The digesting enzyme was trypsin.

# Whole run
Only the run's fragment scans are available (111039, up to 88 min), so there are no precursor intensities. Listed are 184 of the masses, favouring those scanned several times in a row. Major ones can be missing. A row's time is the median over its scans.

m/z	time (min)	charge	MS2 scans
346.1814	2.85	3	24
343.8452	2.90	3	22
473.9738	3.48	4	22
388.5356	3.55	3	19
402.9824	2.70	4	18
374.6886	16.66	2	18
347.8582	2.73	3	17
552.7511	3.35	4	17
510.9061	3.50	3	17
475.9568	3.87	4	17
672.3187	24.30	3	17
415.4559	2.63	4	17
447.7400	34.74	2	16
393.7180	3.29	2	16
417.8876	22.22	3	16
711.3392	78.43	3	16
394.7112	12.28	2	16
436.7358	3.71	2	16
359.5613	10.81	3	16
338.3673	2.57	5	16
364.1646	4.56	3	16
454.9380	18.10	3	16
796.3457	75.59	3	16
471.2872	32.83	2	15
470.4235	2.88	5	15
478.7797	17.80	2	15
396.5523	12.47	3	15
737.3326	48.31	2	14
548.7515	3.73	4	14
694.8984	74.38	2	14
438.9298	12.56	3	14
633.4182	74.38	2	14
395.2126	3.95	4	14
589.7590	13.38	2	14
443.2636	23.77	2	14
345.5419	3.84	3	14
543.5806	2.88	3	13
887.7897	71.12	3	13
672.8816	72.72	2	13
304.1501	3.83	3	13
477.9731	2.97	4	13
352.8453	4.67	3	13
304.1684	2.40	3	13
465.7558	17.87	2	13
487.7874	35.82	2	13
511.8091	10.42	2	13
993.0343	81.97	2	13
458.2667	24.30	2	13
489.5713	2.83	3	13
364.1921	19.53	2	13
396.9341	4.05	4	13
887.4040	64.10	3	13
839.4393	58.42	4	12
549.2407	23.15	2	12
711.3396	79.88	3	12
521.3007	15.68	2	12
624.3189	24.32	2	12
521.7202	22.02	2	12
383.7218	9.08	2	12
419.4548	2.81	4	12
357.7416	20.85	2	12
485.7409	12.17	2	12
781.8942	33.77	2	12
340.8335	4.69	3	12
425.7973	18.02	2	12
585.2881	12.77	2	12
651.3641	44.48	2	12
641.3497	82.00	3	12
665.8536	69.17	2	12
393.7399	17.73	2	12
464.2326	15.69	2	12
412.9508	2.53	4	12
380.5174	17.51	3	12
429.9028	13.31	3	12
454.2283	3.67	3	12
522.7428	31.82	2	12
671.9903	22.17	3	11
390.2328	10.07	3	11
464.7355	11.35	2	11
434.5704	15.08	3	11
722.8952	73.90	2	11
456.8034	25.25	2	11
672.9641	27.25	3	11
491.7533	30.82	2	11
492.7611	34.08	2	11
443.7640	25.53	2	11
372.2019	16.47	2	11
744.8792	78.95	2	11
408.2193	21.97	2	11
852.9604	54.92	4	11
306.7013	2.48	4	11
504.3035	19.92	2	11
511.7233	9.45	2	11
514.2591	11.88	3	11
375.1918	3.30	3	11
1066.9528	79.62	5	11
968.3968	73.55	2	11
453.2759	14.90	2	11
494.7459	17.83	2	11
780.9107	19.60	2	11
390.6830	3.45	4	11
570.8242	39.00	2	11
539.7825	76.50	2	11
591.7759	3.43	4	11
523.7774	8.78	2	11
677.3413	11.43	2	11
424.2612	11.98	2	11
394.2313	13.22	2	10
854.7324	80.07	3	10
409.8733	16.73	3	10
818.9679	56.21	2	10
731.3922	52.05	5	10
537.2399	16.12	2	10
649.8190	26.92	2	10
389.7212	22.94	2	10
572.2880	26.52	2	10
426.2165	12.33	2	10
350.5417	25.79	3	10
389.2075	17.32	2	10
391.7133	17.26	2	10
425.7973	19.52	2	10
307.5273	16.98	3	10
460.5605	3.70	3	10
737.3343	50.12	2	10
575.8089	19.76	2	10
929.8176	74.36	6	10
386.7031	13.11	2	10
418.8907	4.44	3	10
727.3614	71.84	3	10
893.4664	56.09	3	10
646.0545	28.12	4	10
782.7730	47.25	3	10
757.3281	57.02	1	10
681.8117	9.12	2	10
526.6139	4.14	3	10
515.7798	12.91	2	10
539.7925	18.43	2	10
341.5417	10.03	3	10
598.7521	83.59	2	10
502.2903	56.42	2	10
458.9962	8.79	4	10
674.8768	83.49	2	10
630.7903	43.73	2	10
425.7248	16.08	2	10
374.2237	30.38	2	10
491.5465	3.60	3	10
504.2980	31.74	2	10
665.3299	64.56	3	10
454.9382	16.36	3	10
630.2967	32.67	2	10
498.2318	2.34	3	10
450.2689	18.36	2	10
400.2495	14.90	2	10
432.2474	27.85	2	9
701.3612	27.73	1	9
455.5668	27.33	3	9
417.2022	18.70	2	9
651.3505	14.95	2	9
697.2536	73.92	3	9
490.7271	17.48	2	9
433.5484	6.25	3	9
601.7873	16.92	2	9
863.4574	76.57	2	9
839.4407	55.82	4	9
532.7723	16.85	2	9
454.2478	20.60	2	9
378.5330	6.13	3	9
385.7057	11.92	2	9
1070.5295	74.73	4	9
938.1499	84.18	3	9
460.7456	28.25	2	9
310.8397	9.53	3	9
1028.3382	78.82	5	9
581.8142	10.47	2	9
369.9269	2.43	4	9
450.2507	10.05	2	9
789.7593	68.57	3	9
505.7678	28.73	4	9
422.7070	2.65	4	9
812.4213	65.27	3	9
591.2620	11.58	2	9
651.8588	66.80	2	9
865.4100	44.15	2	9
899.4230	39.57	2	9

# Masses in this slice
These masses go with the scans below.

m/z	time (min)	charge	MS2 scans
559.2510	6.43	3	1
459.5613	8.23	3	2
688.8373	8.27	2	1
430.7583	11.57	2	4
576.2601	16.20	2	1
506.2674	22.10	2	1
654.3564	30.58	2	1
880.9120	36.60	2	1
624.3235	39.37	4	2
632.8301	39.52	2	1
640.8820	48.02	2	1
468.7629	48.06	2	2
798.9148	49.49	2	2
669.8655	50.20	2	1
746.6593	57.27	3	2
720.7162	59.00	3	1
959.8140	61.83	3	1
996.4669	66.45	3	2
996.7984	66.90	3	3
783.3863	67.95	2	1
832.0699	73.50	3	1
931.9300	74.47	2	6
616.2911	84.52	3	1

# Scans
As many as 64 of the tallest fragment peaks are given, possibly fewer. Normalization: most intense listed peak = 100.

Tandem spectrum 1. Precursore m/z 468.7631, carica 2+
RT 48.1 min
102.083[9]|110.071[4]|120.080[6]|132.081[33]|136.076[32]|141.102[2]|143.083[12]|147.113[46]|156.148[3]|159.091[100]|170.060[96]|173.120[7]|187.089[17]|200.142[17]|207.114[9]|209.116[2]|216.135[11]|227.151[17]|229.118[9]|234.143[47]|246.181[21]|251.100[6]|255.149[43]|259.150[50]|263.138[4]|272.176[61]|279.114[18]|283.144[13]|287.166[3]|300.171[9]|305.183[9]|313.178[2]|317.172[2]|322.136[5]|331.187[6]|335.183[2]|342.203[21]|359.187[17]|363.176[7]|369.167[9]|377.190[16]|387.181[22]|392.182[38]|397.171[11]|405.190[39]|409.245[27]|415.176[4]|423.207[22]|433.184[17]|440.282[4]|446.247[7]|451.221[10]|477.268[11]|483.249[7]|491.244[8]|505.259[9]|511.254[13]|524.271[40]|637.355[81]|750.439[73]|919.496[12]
Peak identities: 147.113 y(1) +K | 246.181 y(2) +V | 409.245 y(3) +Y | 524.271 y(4) +D | 637.355 y(5) +I | 750.439 y(6) +L | 300.171 b(2) +WL | 272.176 a(2) | 342.203 int LID | 392.182 int IDY | 136.076 imm Y | 159.091 imm W
Plausible peptides:
- WLIDYVK 0.99

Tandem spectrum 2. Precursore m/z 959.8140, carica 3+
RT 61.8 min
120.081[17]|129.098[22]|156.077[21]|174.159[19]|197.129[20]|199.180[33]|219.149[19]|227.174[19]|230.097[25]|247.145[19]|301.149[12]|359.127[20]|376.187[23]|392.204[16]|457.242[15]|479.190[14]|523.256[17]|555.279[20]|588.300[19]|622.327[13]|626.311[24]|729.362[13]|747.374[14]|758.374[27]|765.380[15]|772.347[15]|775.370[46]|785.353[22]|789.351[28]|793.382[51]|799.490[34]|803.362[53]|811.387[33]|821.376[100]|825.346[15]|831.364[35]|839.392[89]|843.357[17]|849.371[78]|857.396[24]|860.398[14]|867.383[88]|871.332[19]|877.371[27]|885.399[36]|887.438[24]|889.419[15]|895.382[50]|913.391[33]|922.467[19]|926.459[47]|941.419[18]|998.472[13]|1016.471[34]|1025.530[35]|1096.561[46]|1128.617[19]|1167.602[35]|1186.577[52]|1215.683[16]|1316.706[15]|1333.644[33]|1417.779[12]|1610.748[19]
Peak identities: 555.279 y(5) | 626.311 y(6) +A | 926.459 y(9) +SNV | 1025.530 y(10) +V | 1096.561 y(11) +A | 1167.602 y(12) +A | 247.145 b(2) +FV | 376.187 b(3) +E | 523.256 b(4) +F | 622.327 b(5) +V | 922.467 b(8) +SNV | 219.149 a(2) | 120.081 imm F
Plausible peptides:
- FVEFVSNVASTTAGATQAAVSNVAYGTSK 0.90

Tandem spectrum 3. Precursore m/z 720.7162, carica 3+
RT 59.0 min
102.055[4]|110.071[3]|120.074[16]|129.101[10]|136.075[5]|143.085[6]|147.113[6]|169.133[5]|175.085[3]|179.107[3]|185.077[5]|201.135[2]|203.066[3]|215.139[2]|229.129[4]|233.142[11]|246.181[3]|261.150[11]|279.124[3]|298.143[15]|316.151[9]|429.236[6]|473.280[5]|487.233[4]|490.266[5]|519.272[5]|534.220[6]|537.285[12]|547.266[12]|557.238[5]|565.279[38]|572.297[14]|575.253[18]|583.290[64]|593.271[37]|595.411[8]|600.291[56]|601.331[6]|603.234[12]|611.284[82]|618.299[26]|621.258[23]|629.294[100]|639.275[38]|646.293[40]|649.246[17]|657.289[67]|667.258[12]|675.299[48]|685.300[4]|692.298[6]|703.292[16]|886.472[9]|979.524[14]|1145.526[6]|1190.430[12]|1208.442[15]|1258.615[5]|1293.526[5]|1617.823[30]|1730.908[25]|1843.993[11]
Peak identities: 147.113 y(1) +K | 246.181 y(2) +V | 1617.823 y(14) | 1730.908 y(15) +I | 1843.993 y(16) +L | 203.066 b(2) +DS | 316.151 b(3) +L | 429.236 b(4) +L | 129.101 y(1)-H2O | 298.143 b(3)-H2O
Plausible peptides:
- DSLLIGDQTRPDIFDLNVK picked at isotope +1 0.70
- something else 0.30

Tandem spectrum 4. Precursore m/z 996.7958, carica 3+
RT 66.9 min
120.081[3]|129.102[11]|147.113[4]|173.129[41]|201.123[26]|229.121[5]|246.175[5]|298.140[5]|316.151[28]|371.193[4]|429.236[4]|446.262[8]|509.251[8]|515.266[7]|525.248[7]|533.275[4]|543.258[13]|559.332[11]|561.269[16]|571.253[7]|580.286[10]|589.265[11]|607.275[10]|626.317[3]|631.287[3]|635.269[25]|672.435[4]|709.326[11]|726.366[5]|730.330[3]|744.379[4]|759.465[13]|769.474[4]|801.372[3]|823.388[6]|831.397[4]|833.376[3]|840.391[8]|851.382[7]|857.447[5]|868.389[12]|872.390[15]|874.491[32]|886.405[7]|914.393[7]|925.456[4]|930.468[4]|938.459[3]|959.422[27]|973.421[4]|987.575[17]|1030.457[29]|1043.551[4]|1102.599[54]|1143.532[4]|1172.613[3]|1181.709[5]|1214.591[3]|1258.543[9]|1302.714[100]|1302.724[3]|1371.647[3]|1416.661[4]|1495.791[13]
Peak identities: 509.251 y(4) | 580.286 y(5) +A | 709.326 y(6) +E | 872.390 y(7) +Y | 959.422 y(8) +S | 1030.457 y(9) +A | 1214.591 y(11) +LA | 1416.661 y(13) +DS | 201.123 b(2) +LS | 730.330 b(7) | 801.372 b(8) +A | 973.421 b(10) +GN(deam) | 1143.532 b(12) +GI | 1258.543 b(13) +D | 1371.647 b(14) +I | 371.193 b(4)-H2O | 840.391 b(9)-H2O | 173.129 a(2) | 298.140 int DIS-H2O | 316.151 int DIS | 429.236 int IDIS
Plausible peptides:
- LSSTPEDAGN(deam)GIDISLDSLAASYEAGNYR picked at isotope +1 0.90

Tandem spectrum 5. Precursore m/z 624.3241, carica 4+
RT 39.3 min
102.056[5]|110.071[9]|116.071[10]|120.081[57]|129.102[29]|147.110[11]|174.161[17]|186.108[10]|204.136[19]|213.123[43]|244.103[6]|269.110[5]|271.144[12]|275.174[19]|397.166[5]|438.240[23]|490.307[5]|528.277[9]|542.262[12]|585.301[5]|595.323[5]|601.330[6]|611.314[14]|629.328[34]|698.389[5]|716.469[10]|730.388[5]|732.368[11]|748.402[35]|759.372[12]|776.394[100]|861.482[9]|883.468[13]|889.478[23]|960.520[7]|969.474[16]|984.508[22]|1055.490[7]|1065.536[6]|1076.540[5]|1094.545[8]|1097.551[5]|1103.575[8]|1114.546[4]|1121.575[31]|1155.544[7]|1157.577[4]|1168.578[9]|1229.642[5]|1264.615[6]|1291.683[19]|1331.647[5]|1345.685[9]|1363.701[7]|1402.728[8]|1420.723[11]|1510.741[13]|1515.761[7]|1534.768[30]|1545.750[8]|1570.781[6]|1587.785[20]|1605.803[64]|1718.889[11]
Peak identities: 204.136 y(2) +GK | 275.174 y(3) +A | 438.240 y(4) +Y | 698.389 y(6) +FI | 883.468 y(8) +GQ | 984.508 y(9) +T | 1121.575 y(10) +H | 1291.683 y(12) +GL | 1420.723 y(13) +E | 1534.768 y(14) +N | 1605.803 y(15) +A | 1718.889 y(16) +I | 528.277 b(4) | 629.328 b(5) +T | 776.394 b(6) +F | 889.478 b(7) +I | 960.520 b(8) +A | 129.102 y(1)-H2O | 1103.575 y(10)-H2O | 1402.728 y(13)-H2O | 1587.785 y(15)-H2O | 611.314 b(5)-H2O | 759.372 b(6)-NH3 | 601.330 a(5) | 748.402 a(6) | 861.482 a(7) | 102.056 imm E | 110.071 imm H | 120.081 imm F
Plausible peptides:
- LREETFIANEGLHTGQFIYAGK 0.99

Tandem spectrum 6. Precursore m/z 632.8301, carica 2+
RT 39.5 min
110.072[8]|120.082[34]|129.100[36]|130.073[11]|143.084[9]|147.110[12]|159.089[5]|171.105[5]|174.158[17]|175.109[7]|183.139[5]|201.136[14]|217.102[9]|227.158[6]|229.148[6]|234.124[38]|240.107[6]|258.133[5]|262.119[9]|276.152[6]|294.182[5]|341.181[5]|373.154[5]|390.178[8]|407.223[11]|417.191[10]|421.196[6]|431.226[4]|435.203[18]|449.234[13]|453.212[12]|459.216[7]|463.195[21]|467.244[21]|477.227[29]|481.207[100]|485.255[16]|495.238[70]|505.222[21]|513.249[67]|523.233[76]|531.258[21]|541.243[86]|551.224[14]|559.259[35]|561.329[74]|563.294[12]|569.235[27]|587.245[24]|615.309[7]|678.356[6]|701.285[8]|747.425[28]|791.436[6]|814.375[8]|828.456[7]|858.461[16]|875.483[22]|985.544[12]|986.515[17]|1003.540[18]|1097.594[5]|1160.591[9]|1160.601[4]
Peak identities: 276.152 y(2) +EK | 563.294 y(5) +SSL | 747.425 y(7) +LA | 875.483 y(8) +Q | 1003.540 y(9) +Q | 262.119 b(2) +NF | 390.178 b(3) +Q | 858.461 y(8)-NH3 | 985.544 y(9)-H2O | 986.515 y(9)-NH3 | 373.154 b(3)-NH3 | 234.124 a(2) | 120.082 imm F
Plausible peptides:
- NFQQLASSLEK 0.99

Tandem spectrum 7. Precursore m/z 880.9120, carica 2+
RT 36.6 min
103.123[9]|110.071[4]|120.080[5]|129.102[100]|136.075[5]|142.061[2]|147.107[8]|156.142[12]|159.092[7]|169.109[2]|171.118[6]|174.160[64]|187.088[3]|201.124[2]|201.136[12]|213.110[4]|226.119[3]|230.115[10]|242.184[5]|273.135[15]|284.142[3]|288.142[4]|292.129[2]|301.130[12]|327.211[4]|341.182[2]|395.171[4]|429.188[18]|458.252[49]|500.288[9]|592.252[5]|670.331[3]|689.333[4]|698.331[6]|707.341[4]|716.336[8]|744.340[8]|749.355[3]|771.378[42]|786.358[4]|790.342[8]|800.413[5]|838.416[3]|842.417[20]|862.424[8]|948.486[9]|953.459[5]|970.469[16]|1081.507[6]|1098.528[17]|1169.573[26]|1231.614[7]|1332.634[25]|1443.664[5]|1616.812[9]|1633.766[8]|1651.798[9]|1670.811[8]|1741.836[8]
Peak identities: 458.252 y(3) +PWR | 771.378 y(6) +PTD | 842.417 y(7) +A | 970.469 y(8) +Q | 1098.528 y(9) +Q | 1169.573 y(10) +A | 1332.634 y(11) +Y | 301.130 b(2) +NW | 429.188 b(3) +Q | 592.252 b(4) +Y | 1081.507 y(9)-NH3 | 1443.664 y(12)-NH3 | 273.135 a(2) | 284.142 int PW | 292.129 int QY | 136.075 imm Y | 159.092 imm W
Plausible peptides:
- NWQYAQQAPTDPWR 0.99

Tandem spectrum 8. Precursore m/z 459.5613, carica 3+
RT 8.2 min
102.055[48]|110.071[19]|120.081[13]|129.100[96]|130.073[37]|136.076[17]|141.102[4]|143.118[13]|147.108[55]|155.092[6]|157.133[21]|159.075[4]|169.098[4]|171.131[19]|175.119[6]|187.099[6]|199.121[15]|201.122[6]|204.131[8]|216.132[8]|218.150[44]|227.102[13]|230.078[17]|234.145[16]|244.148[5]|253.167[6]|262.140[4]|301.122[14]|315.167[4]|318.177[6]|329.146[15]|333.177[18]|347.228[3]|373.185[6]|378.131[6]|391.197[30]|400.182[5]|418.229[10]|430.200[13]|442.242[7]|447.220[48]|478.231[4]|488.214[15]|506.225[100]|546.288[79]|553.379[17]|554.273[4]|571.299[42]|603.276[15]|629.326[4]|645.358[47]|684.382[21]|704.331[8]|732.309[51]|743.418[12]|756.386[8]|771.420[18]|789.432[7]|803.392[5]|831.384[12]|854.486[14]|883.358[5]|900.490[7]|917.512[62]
Peak identities: 218.150 y(2) +AK | 333.177 y(3) +D | 447.220 y(4) +N | 546.288 y(5) +V | 645.358 y(6) +V | 391.197 b(3) +KFD | 506.225 b(4) +D | 603.276 b(5) +P | 831.384 b(7) +EV | 201.122 y(2)-NH3 | 315.167 y(3)-H2O | 756.386 y(7)-H2O | 373.185 b(3)-H2O | 187.099 b(3)-H2O++ | 488.214 b(4)-H2O | 478.231 a(4) | 803.392 a(7) | 227.102 int PE | 230.078 int ND | 329.146 int VND | 378.131 int FDD | 400.182 int VNDA | 102.055 imm E | 120.081 imm F
Plausible peptides:
- KFDDPEVVNDAK 0.99

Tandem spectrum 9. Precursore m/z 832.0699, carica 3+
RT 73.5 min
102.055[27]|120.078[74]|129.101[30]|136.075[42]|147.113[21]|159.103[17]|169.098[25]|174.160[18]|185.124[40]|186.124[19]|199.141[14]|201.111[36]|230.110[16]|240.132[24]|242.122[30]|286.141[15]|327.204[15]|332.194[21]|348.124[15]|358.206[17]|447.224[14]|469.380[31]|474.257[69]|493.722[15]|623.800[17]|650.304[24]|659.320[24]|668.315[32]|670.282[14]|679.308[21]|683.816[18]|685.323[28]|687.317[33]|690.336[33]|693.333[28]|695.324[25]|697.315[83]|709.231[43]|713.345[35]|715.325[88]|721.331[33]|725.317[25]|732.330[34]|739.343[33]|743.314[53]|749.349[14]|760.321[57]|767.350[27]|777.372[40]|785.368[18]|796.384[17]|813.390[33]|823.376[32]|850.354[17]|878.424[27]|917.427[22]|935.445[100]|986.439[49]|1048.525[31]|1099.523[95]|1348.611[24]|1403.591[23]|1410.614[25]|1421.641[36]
Peak identities: 147.113 y(1) +K | 332.194 y(3) +GQ | 447.224 y(4) +D | 690.336 y(7) +GSV | 777.372 y(8) +S | 878.424 y(9) +T | 935.445 y(10) +G | 1048.525 y(11) +L | 695.324 b(6) | 823.376 b(7) +Q | 986.439 b(8) +Y | 493.722 b(8)++ | 1099.523 b(9) +L | 623.800 b(10)++ +F | 659.320 b(11)++ +A | 129.101 y(1)-H2O | 917.427 y(10)-H2O | 650.304 b(11)-H2O++ | 715.325 b(12)-NH3++ | 286.141 a(3) | 102.055 imm E | 120.078 imm F | 136.075 imm Y
Plausible peptides:
- SPEHMIQYLFAELGTSGSVDGQK 0.99

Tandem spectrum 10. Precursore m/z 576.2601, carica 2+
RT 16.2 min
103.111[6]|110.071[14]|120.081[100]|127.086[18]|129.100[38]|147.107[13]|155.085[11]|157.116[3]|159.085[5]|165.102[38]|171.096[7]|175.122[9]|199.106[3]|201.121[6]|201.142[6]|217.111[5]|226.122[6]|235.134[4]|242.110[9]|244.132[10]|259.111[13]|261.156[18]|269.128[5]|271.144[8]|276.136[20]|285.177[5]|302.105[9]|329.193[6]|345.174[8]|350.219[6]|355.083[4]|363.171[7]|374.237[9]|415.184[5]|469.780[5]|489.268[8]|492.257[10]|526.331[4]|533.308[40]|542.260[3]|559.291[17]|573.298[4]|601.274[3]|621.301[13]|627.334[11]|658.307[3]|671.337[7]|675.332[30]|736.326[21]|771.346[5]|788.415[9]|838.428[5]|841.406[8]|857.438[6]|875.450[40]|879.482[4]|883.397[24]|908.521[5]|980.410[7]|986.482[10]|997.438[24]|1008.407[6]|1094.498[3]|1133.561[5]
Peak identities: 175.122 y(1) +R | 329.193 y(3) +GP | 492.257 y(4) +Y | 621.301 y(5) +E | 736.326 y(6) +D | 883.397 y(7) +F | 997.438 y(8) +N | 1094.498 y(9) +P | 269.128 b(3) +GPN | 980.410 y(8)-NH3 | 127.086 a(2) | 120.081 imm F
Plausible peptides:
- GPNFDEYGPR 0.99

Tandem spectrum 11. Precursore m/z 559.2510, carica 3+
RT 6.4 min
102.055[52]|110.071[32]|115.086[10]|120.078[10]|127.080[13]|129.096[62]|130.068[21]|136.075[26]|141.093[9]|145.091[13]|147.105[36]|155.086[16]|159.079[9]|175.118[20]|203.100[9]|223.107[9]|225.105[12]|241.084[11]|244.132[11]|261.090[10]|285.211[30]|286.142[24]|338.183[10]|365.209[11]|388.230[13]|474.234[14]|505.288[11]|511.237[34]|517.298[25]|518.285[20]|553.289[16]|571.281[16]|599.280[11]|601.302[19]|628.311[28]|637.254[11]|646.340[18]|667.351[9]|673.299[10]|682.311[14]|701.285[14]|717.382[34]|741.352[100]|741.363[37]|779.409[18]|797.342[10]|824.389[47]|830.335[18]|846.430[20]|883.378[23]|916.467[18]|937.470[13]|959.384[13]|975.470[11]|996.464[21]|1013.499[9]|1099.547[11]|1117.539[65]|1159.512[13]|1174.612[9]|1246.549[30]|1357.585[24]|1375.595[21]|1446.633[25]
Peak identities: 518.285 y(4) | 646.340 y(5) +Q | 717.382 y(6) +A | 846.430 y(7) +E | 975.470 y(8) +E | 338.183 b(3) +LSH | 701.285 b(6) +M(ox)SE | 830.335 b(7) +E | 959.384 b(8) +E | 673.299 a(6) | 102.055 imm E | 110.071 imm H
Plausible peptides:
- LSHM(ox)SEEEAQEELK 0.90

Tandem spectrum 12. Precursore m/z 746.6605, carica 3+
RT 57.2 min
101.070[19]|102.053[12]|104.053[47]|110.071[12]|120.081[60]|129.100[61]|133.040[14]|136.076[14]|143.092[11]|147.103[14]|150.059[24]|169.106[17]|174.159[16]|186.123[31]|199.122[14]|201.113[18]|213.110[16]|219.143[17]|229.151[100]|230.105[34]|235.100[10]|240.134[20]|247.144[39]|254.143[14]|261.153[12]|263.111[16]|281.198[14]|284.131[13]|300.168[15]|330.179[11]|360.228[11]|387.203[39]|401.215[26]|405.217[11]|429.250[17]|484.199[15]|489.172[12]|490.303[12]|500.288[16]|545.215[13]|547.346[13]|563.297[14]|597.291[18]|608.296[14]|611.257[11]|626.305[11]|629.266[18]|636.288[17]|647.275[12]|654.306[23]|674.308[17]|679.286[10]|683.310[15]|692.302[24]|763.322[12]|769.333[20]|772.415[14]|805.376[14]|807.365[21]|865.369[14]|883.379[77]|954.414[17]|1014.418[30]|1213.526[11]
Peak identities: 150.059 y(1) +M | 563.297 y(5) | 807.365 y(7) +DE | 954.414 y(8) +F | 484.199 b(5) | 597.291 b(6) +L | 654.306 b(7) +G | 769.333 b(8) +D | 883.379 b(9) +N | 1014.418 b(10) +M | 1213.526 b(12) +QA | 674.308 y(6)-H2O | 636.288 b(7)-H2O | 865.369 b(9)-H2O | 101.070 imm Q | 104.053 imm M | 120.081 imm F
Plausible peptides:
- APEGELGDNMQAAFDEGKDLM 0.98

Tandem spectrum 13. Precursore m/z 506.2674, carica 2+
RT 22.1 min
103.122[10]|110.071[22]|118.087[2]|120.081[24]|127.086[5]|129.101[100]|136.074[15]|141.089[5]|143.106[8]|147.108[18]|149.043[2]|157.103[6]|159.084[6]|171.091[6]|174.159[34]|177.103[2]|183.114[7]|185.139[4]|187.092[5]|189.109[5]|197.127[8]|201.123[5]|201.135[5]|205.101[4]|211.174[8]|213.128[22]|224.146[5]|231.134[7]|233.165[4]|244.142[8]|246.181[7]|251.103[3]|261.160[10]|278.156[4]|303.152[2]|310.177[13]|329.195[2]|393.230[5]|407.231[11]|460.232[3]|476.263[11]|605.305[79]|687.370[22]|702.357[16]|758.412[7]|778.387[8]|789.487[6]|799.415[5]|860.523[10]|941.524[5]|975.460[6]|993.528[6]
Peak identities: 310.177 y(3) +PPP | 407.231 y(4) +P | 244.142 b(2) +RS | 605.305 b(5) +FDV | 303.152 b(5)++ | 702.357 b(6) +P | 799.415 b(7) +P | 120.081 imm F
Plausible peptides:
- RSFDVPPPP 0.95

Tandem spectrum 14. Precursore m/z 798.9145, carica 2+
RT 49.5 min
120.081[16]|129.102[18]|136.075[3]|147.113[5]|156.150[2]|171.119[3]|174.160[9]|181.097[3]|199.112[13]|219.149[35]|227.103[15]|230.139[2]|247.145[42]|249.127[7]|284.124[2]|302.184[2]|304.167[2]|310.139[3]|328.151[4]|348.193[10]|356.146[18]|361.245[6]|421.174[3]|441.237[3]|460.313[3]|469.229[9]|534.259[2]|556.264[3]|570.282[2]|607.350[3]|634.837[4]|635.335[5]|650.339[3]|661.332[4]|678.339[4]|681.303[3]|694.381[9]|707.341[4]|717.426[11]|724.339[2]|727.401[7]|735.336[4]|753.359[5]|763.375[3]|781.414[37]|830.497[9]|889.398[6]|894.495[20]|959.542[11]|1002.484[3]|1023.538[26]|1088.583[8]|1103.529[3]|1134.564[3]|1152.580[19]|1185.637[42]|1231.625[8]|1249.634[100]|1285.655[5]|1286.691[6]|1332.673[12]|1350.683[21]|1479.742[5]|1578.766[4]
Peak identities: 147.113 y(1) +K | 361.245 y(3) +LT | 460.313 y(4) +V | 607.350 y(5) +M(ox) | 694.381 y(6) +S | 781.414 y(7) +S | 894.495 y(8) +I | 1023.538 y(9) +E | 1152.580 y(10) +E | 1249.634 y(11) +P | 1350.683 y(12) +T | 247.145 b(2) +VF | 348.193 b(3) +T | 129.102 y(1)-H2O | 830.497 y(8)-CH4SO | 959.542 y(9)-CH4SO | 1088.583 y(10)-CH4SO | 1134.564 y(10)-H2O | 1185.637 y(11)-CH4SO | 1231.625 y(11)-H2O | 1286.691 y(12)-CH4SO | 1332.673 y(12)-H2O | 1479.742 y(13)-H2O | 219.149 a(2) | 227.103 int PE | 310.139 int TPE-H2O | 328.151 int TPE | 356.146 int PEE | 421.174 int SSM(ox)V | 469.229 int PEEI | 556.264 int PEEIS | 120.081 imm F
Plausible peptides:
- VFTPEEISSM(ox)VLTK 0.98

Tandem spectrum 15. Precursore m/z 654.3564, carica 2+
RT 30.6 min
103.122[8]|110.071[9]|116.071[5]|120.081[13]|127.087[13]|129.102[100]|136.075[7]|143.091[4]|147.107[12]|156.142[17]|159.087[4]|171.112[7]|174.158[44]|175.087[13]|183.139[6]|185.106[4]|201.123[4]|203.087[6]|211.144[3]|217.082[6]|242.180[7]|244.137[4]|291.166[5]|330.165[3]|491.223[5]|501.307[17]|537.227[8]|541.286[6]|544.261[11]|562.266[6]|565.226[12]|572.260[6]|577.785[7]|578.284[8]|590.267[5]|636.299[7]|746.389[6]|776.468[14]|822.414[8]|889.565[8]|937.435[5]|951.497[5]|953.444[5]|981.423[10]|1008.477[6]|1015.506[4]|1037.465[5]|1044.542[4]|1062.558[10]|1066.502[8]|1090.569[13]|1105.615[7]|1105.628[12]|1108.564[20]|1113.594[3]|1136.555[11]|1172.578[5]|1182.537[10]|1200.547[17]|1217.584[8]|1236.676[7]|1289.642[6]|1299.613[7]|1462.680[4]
Peak identities: 291.166 y(3) +SGK | 501.307 y(5) +PI | 776.468 y(7) +FK | 889.565 y(8) +I | 1105.628 y(10) +SE | 1236.676 y(11) +M | 203.087 b(2) +AM | 129.102 y(1)-H2O | 175.087 a(2) | 120.081 imm F
Plausible peptides:
- AMSEIFKPISGK 0.98

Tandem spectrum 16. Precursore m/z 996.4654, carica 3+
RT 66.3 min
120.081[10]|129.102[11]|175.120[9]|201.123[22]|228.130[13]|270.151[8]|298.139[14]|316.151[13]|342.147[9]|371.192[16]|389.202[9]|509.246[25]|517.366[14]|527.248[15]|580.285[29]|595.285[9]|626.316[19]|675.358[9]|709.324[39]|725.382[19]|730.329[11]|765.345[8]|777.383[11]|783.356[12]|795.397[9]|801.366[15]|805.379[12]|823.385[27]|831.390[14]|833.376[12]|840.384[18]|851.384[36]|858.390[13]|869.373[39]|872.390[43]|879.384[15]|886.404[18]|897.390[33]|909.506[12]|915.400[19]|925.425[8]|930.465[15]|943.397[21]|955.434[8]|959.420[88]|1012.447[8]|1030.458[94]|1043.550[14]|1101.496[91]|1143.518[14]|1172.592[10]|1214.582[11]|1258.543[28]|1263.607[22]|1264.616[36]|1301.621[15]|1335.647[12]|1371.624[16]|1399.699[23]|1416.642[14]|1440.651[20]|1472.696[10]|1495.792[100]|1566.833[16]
Peak identities: 175.120 y(1) +R | 509.246 y(4) +GNY | 580.285 y(5) +A | 709.324 y(6) +E | 872.390 y(7) +Y | 959.420 y(8) +S | 1030.458 y(9) +A | 1101.496 y(10) +A | 1214.582 y(11) +L | 1301.621 y(12) +S | 1416.642 y(13) +D | 201.123 b(2) +LS | 389.202 b(4) +ST | 730.329 b(7) +PED | 801.366 b(8) +A | 858.390 b(9) +G | 1143.518 b(12) +N(deam)GI | 1258.543 b(13) +D | 1371.624 b(14) +I | 1012.447 y(9)-H2O | 371.192 b(4)-H2O | 783.356 b(8)-H2O | 840.384 b(9)-H2O | 1440.651 b(15)-H2O | 298.139 int DIS-H2O | 316.151 int DIS
Plausible peptides:
- LSSTPEDAGN(deam)GIDISLDSLAASYEAGNYR 0.95

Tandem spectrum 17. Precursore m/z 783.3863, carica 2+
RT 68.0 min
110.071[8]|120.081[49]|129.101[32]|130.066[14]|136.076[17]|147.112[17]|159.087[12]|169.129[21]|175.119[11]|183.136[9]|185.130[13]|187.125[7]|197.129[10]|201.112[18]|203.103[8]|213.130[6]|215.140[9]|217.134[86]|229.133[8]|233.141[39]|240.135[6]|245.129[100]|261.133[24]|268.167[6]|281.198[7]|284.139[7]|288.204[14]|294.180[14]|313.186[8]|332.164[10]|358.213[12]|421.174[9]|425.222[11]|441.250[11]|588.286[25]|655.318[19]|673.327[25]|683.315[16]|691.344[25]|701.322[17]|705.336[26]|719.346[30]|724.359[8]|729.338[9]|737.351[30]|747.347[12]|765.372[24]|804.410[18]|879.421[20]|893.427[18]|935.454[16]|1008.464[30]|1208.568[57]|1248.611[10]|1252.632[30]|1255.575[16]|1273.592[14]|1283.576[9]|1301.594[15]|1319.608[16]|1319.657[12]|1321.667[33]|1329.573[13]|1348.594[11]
Peak identities: 147.112 y(1) +K | 294.180 y(2) +F | 425.222 y(3) +M | 588.286 y(4) +Y | 893.427 y(7) +YAA | 1008.464 y(8) +D | 1208.568 y(10) +TV | 1321.667 y(11) +I | 245.129 b(2) +PF | 358.213 b(3) +I | 129.101 y(1)-H2O | 441.250 b(4)-H2O | 217.134 a(2) | 421.174 int DYAA | 120.081 imm F | 136.076 imm Y
Plausible peptides:
- PFITVDYAAYMFK 0.99

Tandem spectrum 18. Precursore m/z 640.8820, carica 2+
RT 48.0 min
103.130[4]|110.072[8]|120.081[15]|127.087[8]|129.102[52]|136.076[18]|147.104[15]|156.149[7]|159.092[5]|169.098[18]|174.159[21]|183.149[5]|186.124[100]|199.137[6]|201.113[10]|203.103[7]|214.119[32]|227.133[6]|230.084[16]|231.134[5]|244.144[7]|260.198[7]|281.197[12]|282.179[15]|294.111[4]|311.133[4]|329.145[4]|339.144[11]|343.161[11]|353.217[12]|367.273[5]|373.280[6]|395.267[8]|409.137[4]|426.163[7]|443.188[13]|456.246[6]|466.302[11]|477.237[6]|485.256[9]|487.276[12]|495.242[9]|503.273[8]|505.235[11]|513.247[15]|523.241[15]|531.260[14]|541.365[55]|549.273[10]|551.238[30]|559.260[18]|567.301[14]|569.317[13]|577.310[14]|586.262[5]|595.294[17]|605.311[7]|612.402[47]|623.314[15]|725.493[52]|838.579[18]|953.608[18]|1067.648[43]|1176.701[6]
Peak identities: 260.198 y(2) +IK | 373.280 y(3) +L | 541.365 y(5) +PA | 612.402 y(6) +A | 725.493 y(7) +I | 838.579 y(8) +I | 953.608 y(9) +D | 1067.648 y(10) +N | 214.119 b(2) +NV | 443.188 b(4) +ND | 129.102 y(1)-H2O | 311.133 b(3)-NH3 | 426.163 b(4)-NH3 | 186.124 a(2) | 169.098 int AP | 282.179 int IAP | 329.145 int VND | 343.161 int NDI | 353.217 int IAPA | 395.267 int IIAP | 456.246 int NDII
Plausible peptides:
- NVNDIIAPALIK 0.99

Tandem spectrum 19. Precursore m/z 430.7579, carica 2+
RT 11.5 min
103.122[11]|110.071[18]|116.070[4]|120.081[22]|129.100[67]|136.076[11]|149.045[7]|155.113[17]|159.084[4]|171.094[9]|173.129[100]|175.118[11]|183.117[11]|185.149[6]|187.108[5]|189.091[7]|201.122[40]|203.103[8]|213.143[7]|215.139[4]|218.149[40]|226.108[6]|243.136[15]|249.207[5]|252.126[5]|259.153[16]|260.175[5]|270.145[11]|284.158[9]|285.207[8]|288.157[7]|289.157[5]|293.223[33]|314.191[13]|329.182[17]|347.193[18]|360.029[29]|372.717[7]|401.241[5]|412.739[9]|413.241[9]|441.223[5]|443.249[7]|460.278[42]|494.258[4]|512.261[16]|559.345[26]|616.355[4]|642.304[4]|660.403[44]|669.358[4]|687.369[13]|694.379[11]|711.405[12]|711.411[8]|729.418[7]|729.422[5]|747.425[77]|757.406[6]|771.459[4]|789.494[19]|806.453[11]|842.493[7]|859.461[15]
Peak identities: 218.149 y(2) +AK | 347.193 y(3) +E | 460.278 y(4) +L | 559.345 y(5) +V | 660.403 y(6) +T | 747.425 y(7) +S | 201.122 b(2) +LS | 401.241 b(4) +TV | 329.182 y(3)-H2O | 443.249 y(4)-NH3 | 729.418 y(7)-H2O | 284.158 b(3)-H2O | 173.129 a(2) | 215.139 int LE-CO | 243.136 int LE | 270.145 int STV-H2O | 288.157 int STV | 413.241 int VLEA
Plausible peptides:
- LSTVLEAK 0.99

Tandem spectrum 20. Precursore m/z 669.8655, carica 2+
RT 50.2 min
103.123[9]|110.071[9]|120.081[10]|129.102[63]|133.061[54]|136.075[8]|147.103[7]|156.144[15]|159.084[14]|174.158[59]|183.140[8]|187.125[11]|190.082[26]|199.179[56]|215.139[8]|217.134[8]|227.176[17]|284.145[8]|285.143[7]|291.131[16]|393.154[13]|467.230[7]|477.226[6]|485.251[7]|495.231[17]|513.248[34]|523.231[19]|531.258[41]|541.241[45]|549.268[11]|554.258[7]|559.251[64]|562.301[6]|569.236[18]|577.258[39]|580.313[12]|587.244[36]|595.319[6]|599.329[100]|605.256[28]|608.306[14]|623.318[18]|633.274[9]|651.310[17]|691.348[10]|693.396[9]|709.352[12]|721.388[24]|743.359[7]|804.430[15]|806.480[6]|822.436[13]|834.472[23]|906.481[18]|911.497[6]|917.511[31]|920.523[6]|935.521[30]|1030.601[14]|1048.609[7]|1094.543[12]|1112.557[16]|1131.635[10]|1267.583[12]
Peak identities: 133.061 y(1) +N | 190.082 y(2) +G | 291.131 y(3) +T | 1112.557 y(10) | 227.176 b(2) +II | 721.388 b(6) | 834.472 b(7) +L | 935.521 b(8) +T | 1048.609 b(9) +I | 1094.543 y(10)-H2O | 917.511 b(8)-H2O | 1030.601 b(9)-H2O | 1131.635 b(10)-H2O | 199.179 a(2) | 693.396 a(6) | 806.480 a(7) | 110.071 imm H
Plausible peptides:
- IIELDHLTITGN 0.99

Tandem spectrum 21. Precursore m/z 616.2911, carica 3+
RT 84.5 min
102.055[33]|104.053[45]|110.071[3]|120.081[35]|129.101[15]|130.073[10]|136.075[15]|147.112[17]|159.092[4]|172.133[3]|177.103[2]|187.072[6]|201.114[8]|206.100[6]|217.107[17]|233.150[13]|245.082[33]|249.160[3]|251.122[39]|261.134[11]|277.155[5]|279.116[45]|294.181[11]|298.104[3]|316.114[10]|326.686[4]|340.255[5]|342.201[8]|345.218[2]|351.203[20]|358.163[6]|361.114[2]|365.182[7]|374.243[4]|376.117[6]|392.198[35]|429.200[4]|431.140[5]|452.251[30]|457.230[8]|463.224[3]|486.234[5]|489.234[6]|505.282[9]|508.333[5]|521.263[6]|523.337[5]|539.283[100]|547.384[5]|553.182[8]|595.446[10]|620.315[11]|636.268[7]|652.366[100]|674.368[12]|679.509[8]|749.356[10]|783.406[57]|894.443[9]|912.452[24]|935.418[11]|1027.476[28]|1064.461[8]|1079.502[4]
Peak identities: 147.112 y(1) +K | 294.181 y(2) +F | 351.203 y(3) +G | 452.251 y(4) +T | 539.283 y(5) +S | 652.366 y(6) +L | 326.686 y(6)++ | 783.406 y(7) +M | 912.452 y(8) +E | 1027.476 y(9) +D | 279.116 b(2) +MF | 392.198 b(3) +I | 505.282 b(4) +L | 620.315 b(5) +D | 749.356 b(6) +E | 935.418 b(8) +AD | 1064.461 b(9) +E | 129.101 y(1)-H2O | 277.155 y(2)-NH3 | 894.443 y(8)-H2O | 251.122 a(2) | 187.072 int AD | 298.104 int DEA-H2O | 316.114 int DEA | 342.201 int ILD | 358.163 int LDE | 374.243 int FIL | 376.117 int DEM | 429.200 int LDEA | 431.140 int DEAD | 102.055 imm E | 104.053 imm M | 120.081 imm F
Plausible peptides:
- MFILDEADEMLSTGFK 0.99

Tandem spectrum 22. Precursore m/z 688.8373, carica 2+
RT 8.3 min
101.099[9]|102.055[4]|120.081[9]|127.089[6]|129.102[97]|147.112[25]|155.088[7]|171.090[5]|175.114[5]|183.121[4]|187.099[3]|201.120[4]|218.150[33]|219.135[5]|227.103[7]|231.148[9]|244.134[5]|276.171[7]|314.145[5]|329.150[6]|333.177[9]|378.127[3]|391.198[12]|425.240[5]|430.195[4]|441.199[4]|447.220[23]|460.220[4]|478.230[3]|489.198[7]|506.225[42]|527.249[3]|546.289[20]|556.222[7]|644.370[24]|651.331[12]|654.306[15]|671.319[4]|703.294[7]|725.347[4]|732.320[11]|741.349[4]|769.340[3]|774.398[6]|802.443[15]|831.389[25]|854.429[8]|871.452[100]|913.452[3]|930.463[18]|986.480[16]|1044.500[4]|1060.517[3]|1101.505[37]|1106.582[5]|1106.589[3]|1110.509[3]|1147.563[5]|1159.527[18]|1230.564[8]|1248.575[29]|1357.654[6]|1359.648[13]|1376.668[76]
The same neutral mass as scan 8, in a different charge state and at about the same time. Shared peaks include that scan's b(3), b(4), b(7), y(2), y(3), y(4) and y(5).
Peak identities: 147.112 y(1) +K | 218.150 y(2) +A | 333.177 y(3) +D | 447.220 y(4) +N | 546.289 y(5) +V | 774.398 y(7) +EV | 871.452 y(8) +P | 986.480 y(9) +D | 1101.505 y(10) +D | 1248.575 y(11) +F | 276.171 b(2) +KF | 391.198 b(3) +D | 506.225 b(4) +D | 732.320 b(6) +PE | 831.389 b(7) +V | 930.463 b(8) +V | 1044.500 b(9) +N | 1159.527 b(10) +D | 1230.564 b(11) +A | 129.102 y(1)-H2O | 430.195 y(4)-NH3 | 854.429 y(8)-NH3 | 489.198 b(4)-NH3 | 478.230 a(4) | 1376.668 precursor | 227.103 int PE | 378.127 int FDD | 425.240 int PEVV | 441.199 int DPEV | 654.306 int PEVVND | 102.055 imm E | 120.081 imm F
Plausible peptides:
- KFDDPEVVNDAK 0.99

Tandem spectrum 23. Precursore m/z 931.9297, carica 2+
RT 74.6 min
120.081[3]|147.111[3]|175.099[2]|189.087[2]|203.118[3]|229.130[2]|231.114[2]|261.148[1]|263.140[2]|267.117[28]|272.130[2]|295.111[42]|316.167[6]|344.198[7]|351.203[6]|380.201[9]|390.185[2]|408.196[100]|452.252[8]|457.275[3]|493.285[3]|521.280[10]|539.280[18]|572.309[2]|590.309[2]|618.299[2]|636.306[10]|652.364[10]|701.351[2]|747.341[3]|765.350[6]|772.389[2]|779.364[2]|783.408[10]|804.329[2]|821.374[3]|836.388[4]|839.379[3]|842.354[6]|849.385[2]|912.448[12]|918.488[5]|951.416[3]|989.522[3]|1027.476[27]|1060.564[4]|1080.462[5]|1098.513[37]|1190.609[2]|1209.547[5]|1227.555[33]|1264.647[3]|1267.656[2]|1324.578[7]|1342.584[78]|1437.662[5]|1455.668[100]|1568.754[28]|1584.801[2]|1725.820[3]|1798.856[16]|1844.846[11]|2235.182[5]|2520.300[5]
Relative to scan 21, this peptide measures about 15.99 Da heavier. Recurring here: that scan's y(1), y(3), y(4), y(5), y(6), y(7), y(8) and y(9). Moved by the same mass: that scan's b(2) to 295.111, b(3) to 408.196, b(4) to 521.280, b(5) to 636.306, b(6) to 765.350.
Peak identities: 147.111 y(1) +K | 351.203 y(3) +GF | 452.252 y(4) +T | 539.280 y(5) +S | 652.364 y(6) +L | 783.408 y(7) +M | 912.448 y(8) +E | 1027.476 y(9) +D | 1098.513 y(10) +A | 1227.555 y(11) +E | 1342.584 y(12) +D | 1455.668 y(13) +L | 1568.754 y(14) +I | 295.111 b(2) +M(ox)F | 408.196 b(3) +I | 521.280 b(4) +L | 636.306 b(5) +D | 765.350 b(6) +E | 836.388 b(7) +A | 951.416 b(8) +D | 1080.462 b(9) +E | 1324.578 b(11) +ML | 1209.547 y(11)-H2O | 1437.662 y(13)-H2O | 231.114 b(2)-CH4SO | 344.198 b(3)-CH4SO | 390.185 b(3)-H2O | 572.309 b(5)-CH4SO | 618.299 b(5)-H2O | 701.351 b(6)-CH4SO | 747.341 b(6)-H2O | 772.389 b(7)-CH4SO | 267.117 a(2) | 380.201 a(3) | 493.285 a(4) | 189.087 int ST | 120.081 imm F
Plausible peptides:
- M(ox)FILDEADEMLSTGFK 0.99

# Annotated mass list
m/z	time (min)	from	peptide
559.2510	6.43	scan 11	LSHM(ox)SEEEAQEELK
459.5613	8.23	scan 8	KFDDPEVVNDAK
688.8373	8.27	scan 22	KFDDPEVVNDAK
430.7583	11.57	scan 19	LSTVLEAK
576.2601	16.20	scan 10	GPNFDEYGPR
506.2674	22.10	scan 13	RSFDVPPPP
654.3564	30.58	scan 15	AMSEIFKPISGK
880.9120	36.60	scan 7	NWQYAQQAPTDPWR
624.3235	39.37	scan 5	LREETFIANEGLHTGQFIYAGK
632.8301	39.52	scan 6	NFQQLASSLEK
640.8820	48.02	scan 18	NVNDIIAPALIK
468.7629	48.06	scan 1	WLIDYVK
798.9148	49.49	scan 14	VFTPEEISSM(ox)VLTK
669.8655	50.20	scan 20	IIELDHLTITGN
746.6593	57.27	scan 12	APEGELGDNMQAAFDEGKDLM
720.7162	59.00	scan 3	DSLLIGDQTRPDIFDLNVK picked at isotope +1 (uncertain)
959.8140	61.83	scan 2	FVEFVSNVASTTAGATQAAVSNVAYGTSK
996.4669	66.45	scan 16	LSSTPEDAGN(deam)GIDISLDSLAASYEAGNYR
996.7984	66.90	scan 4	LSSTPEDAGN(deam)GIDISLDSLAASYEAGNYR picked at isotope +1
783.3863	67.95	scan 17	PFITVDYAAYMFK
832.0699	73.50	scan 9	SPEHMIQYLFAELGTSGSVDGQK
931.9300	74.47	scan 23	M(ox)FILDEADEMLSTGFK
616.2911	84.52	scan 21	MFILDEADEMLSTGFK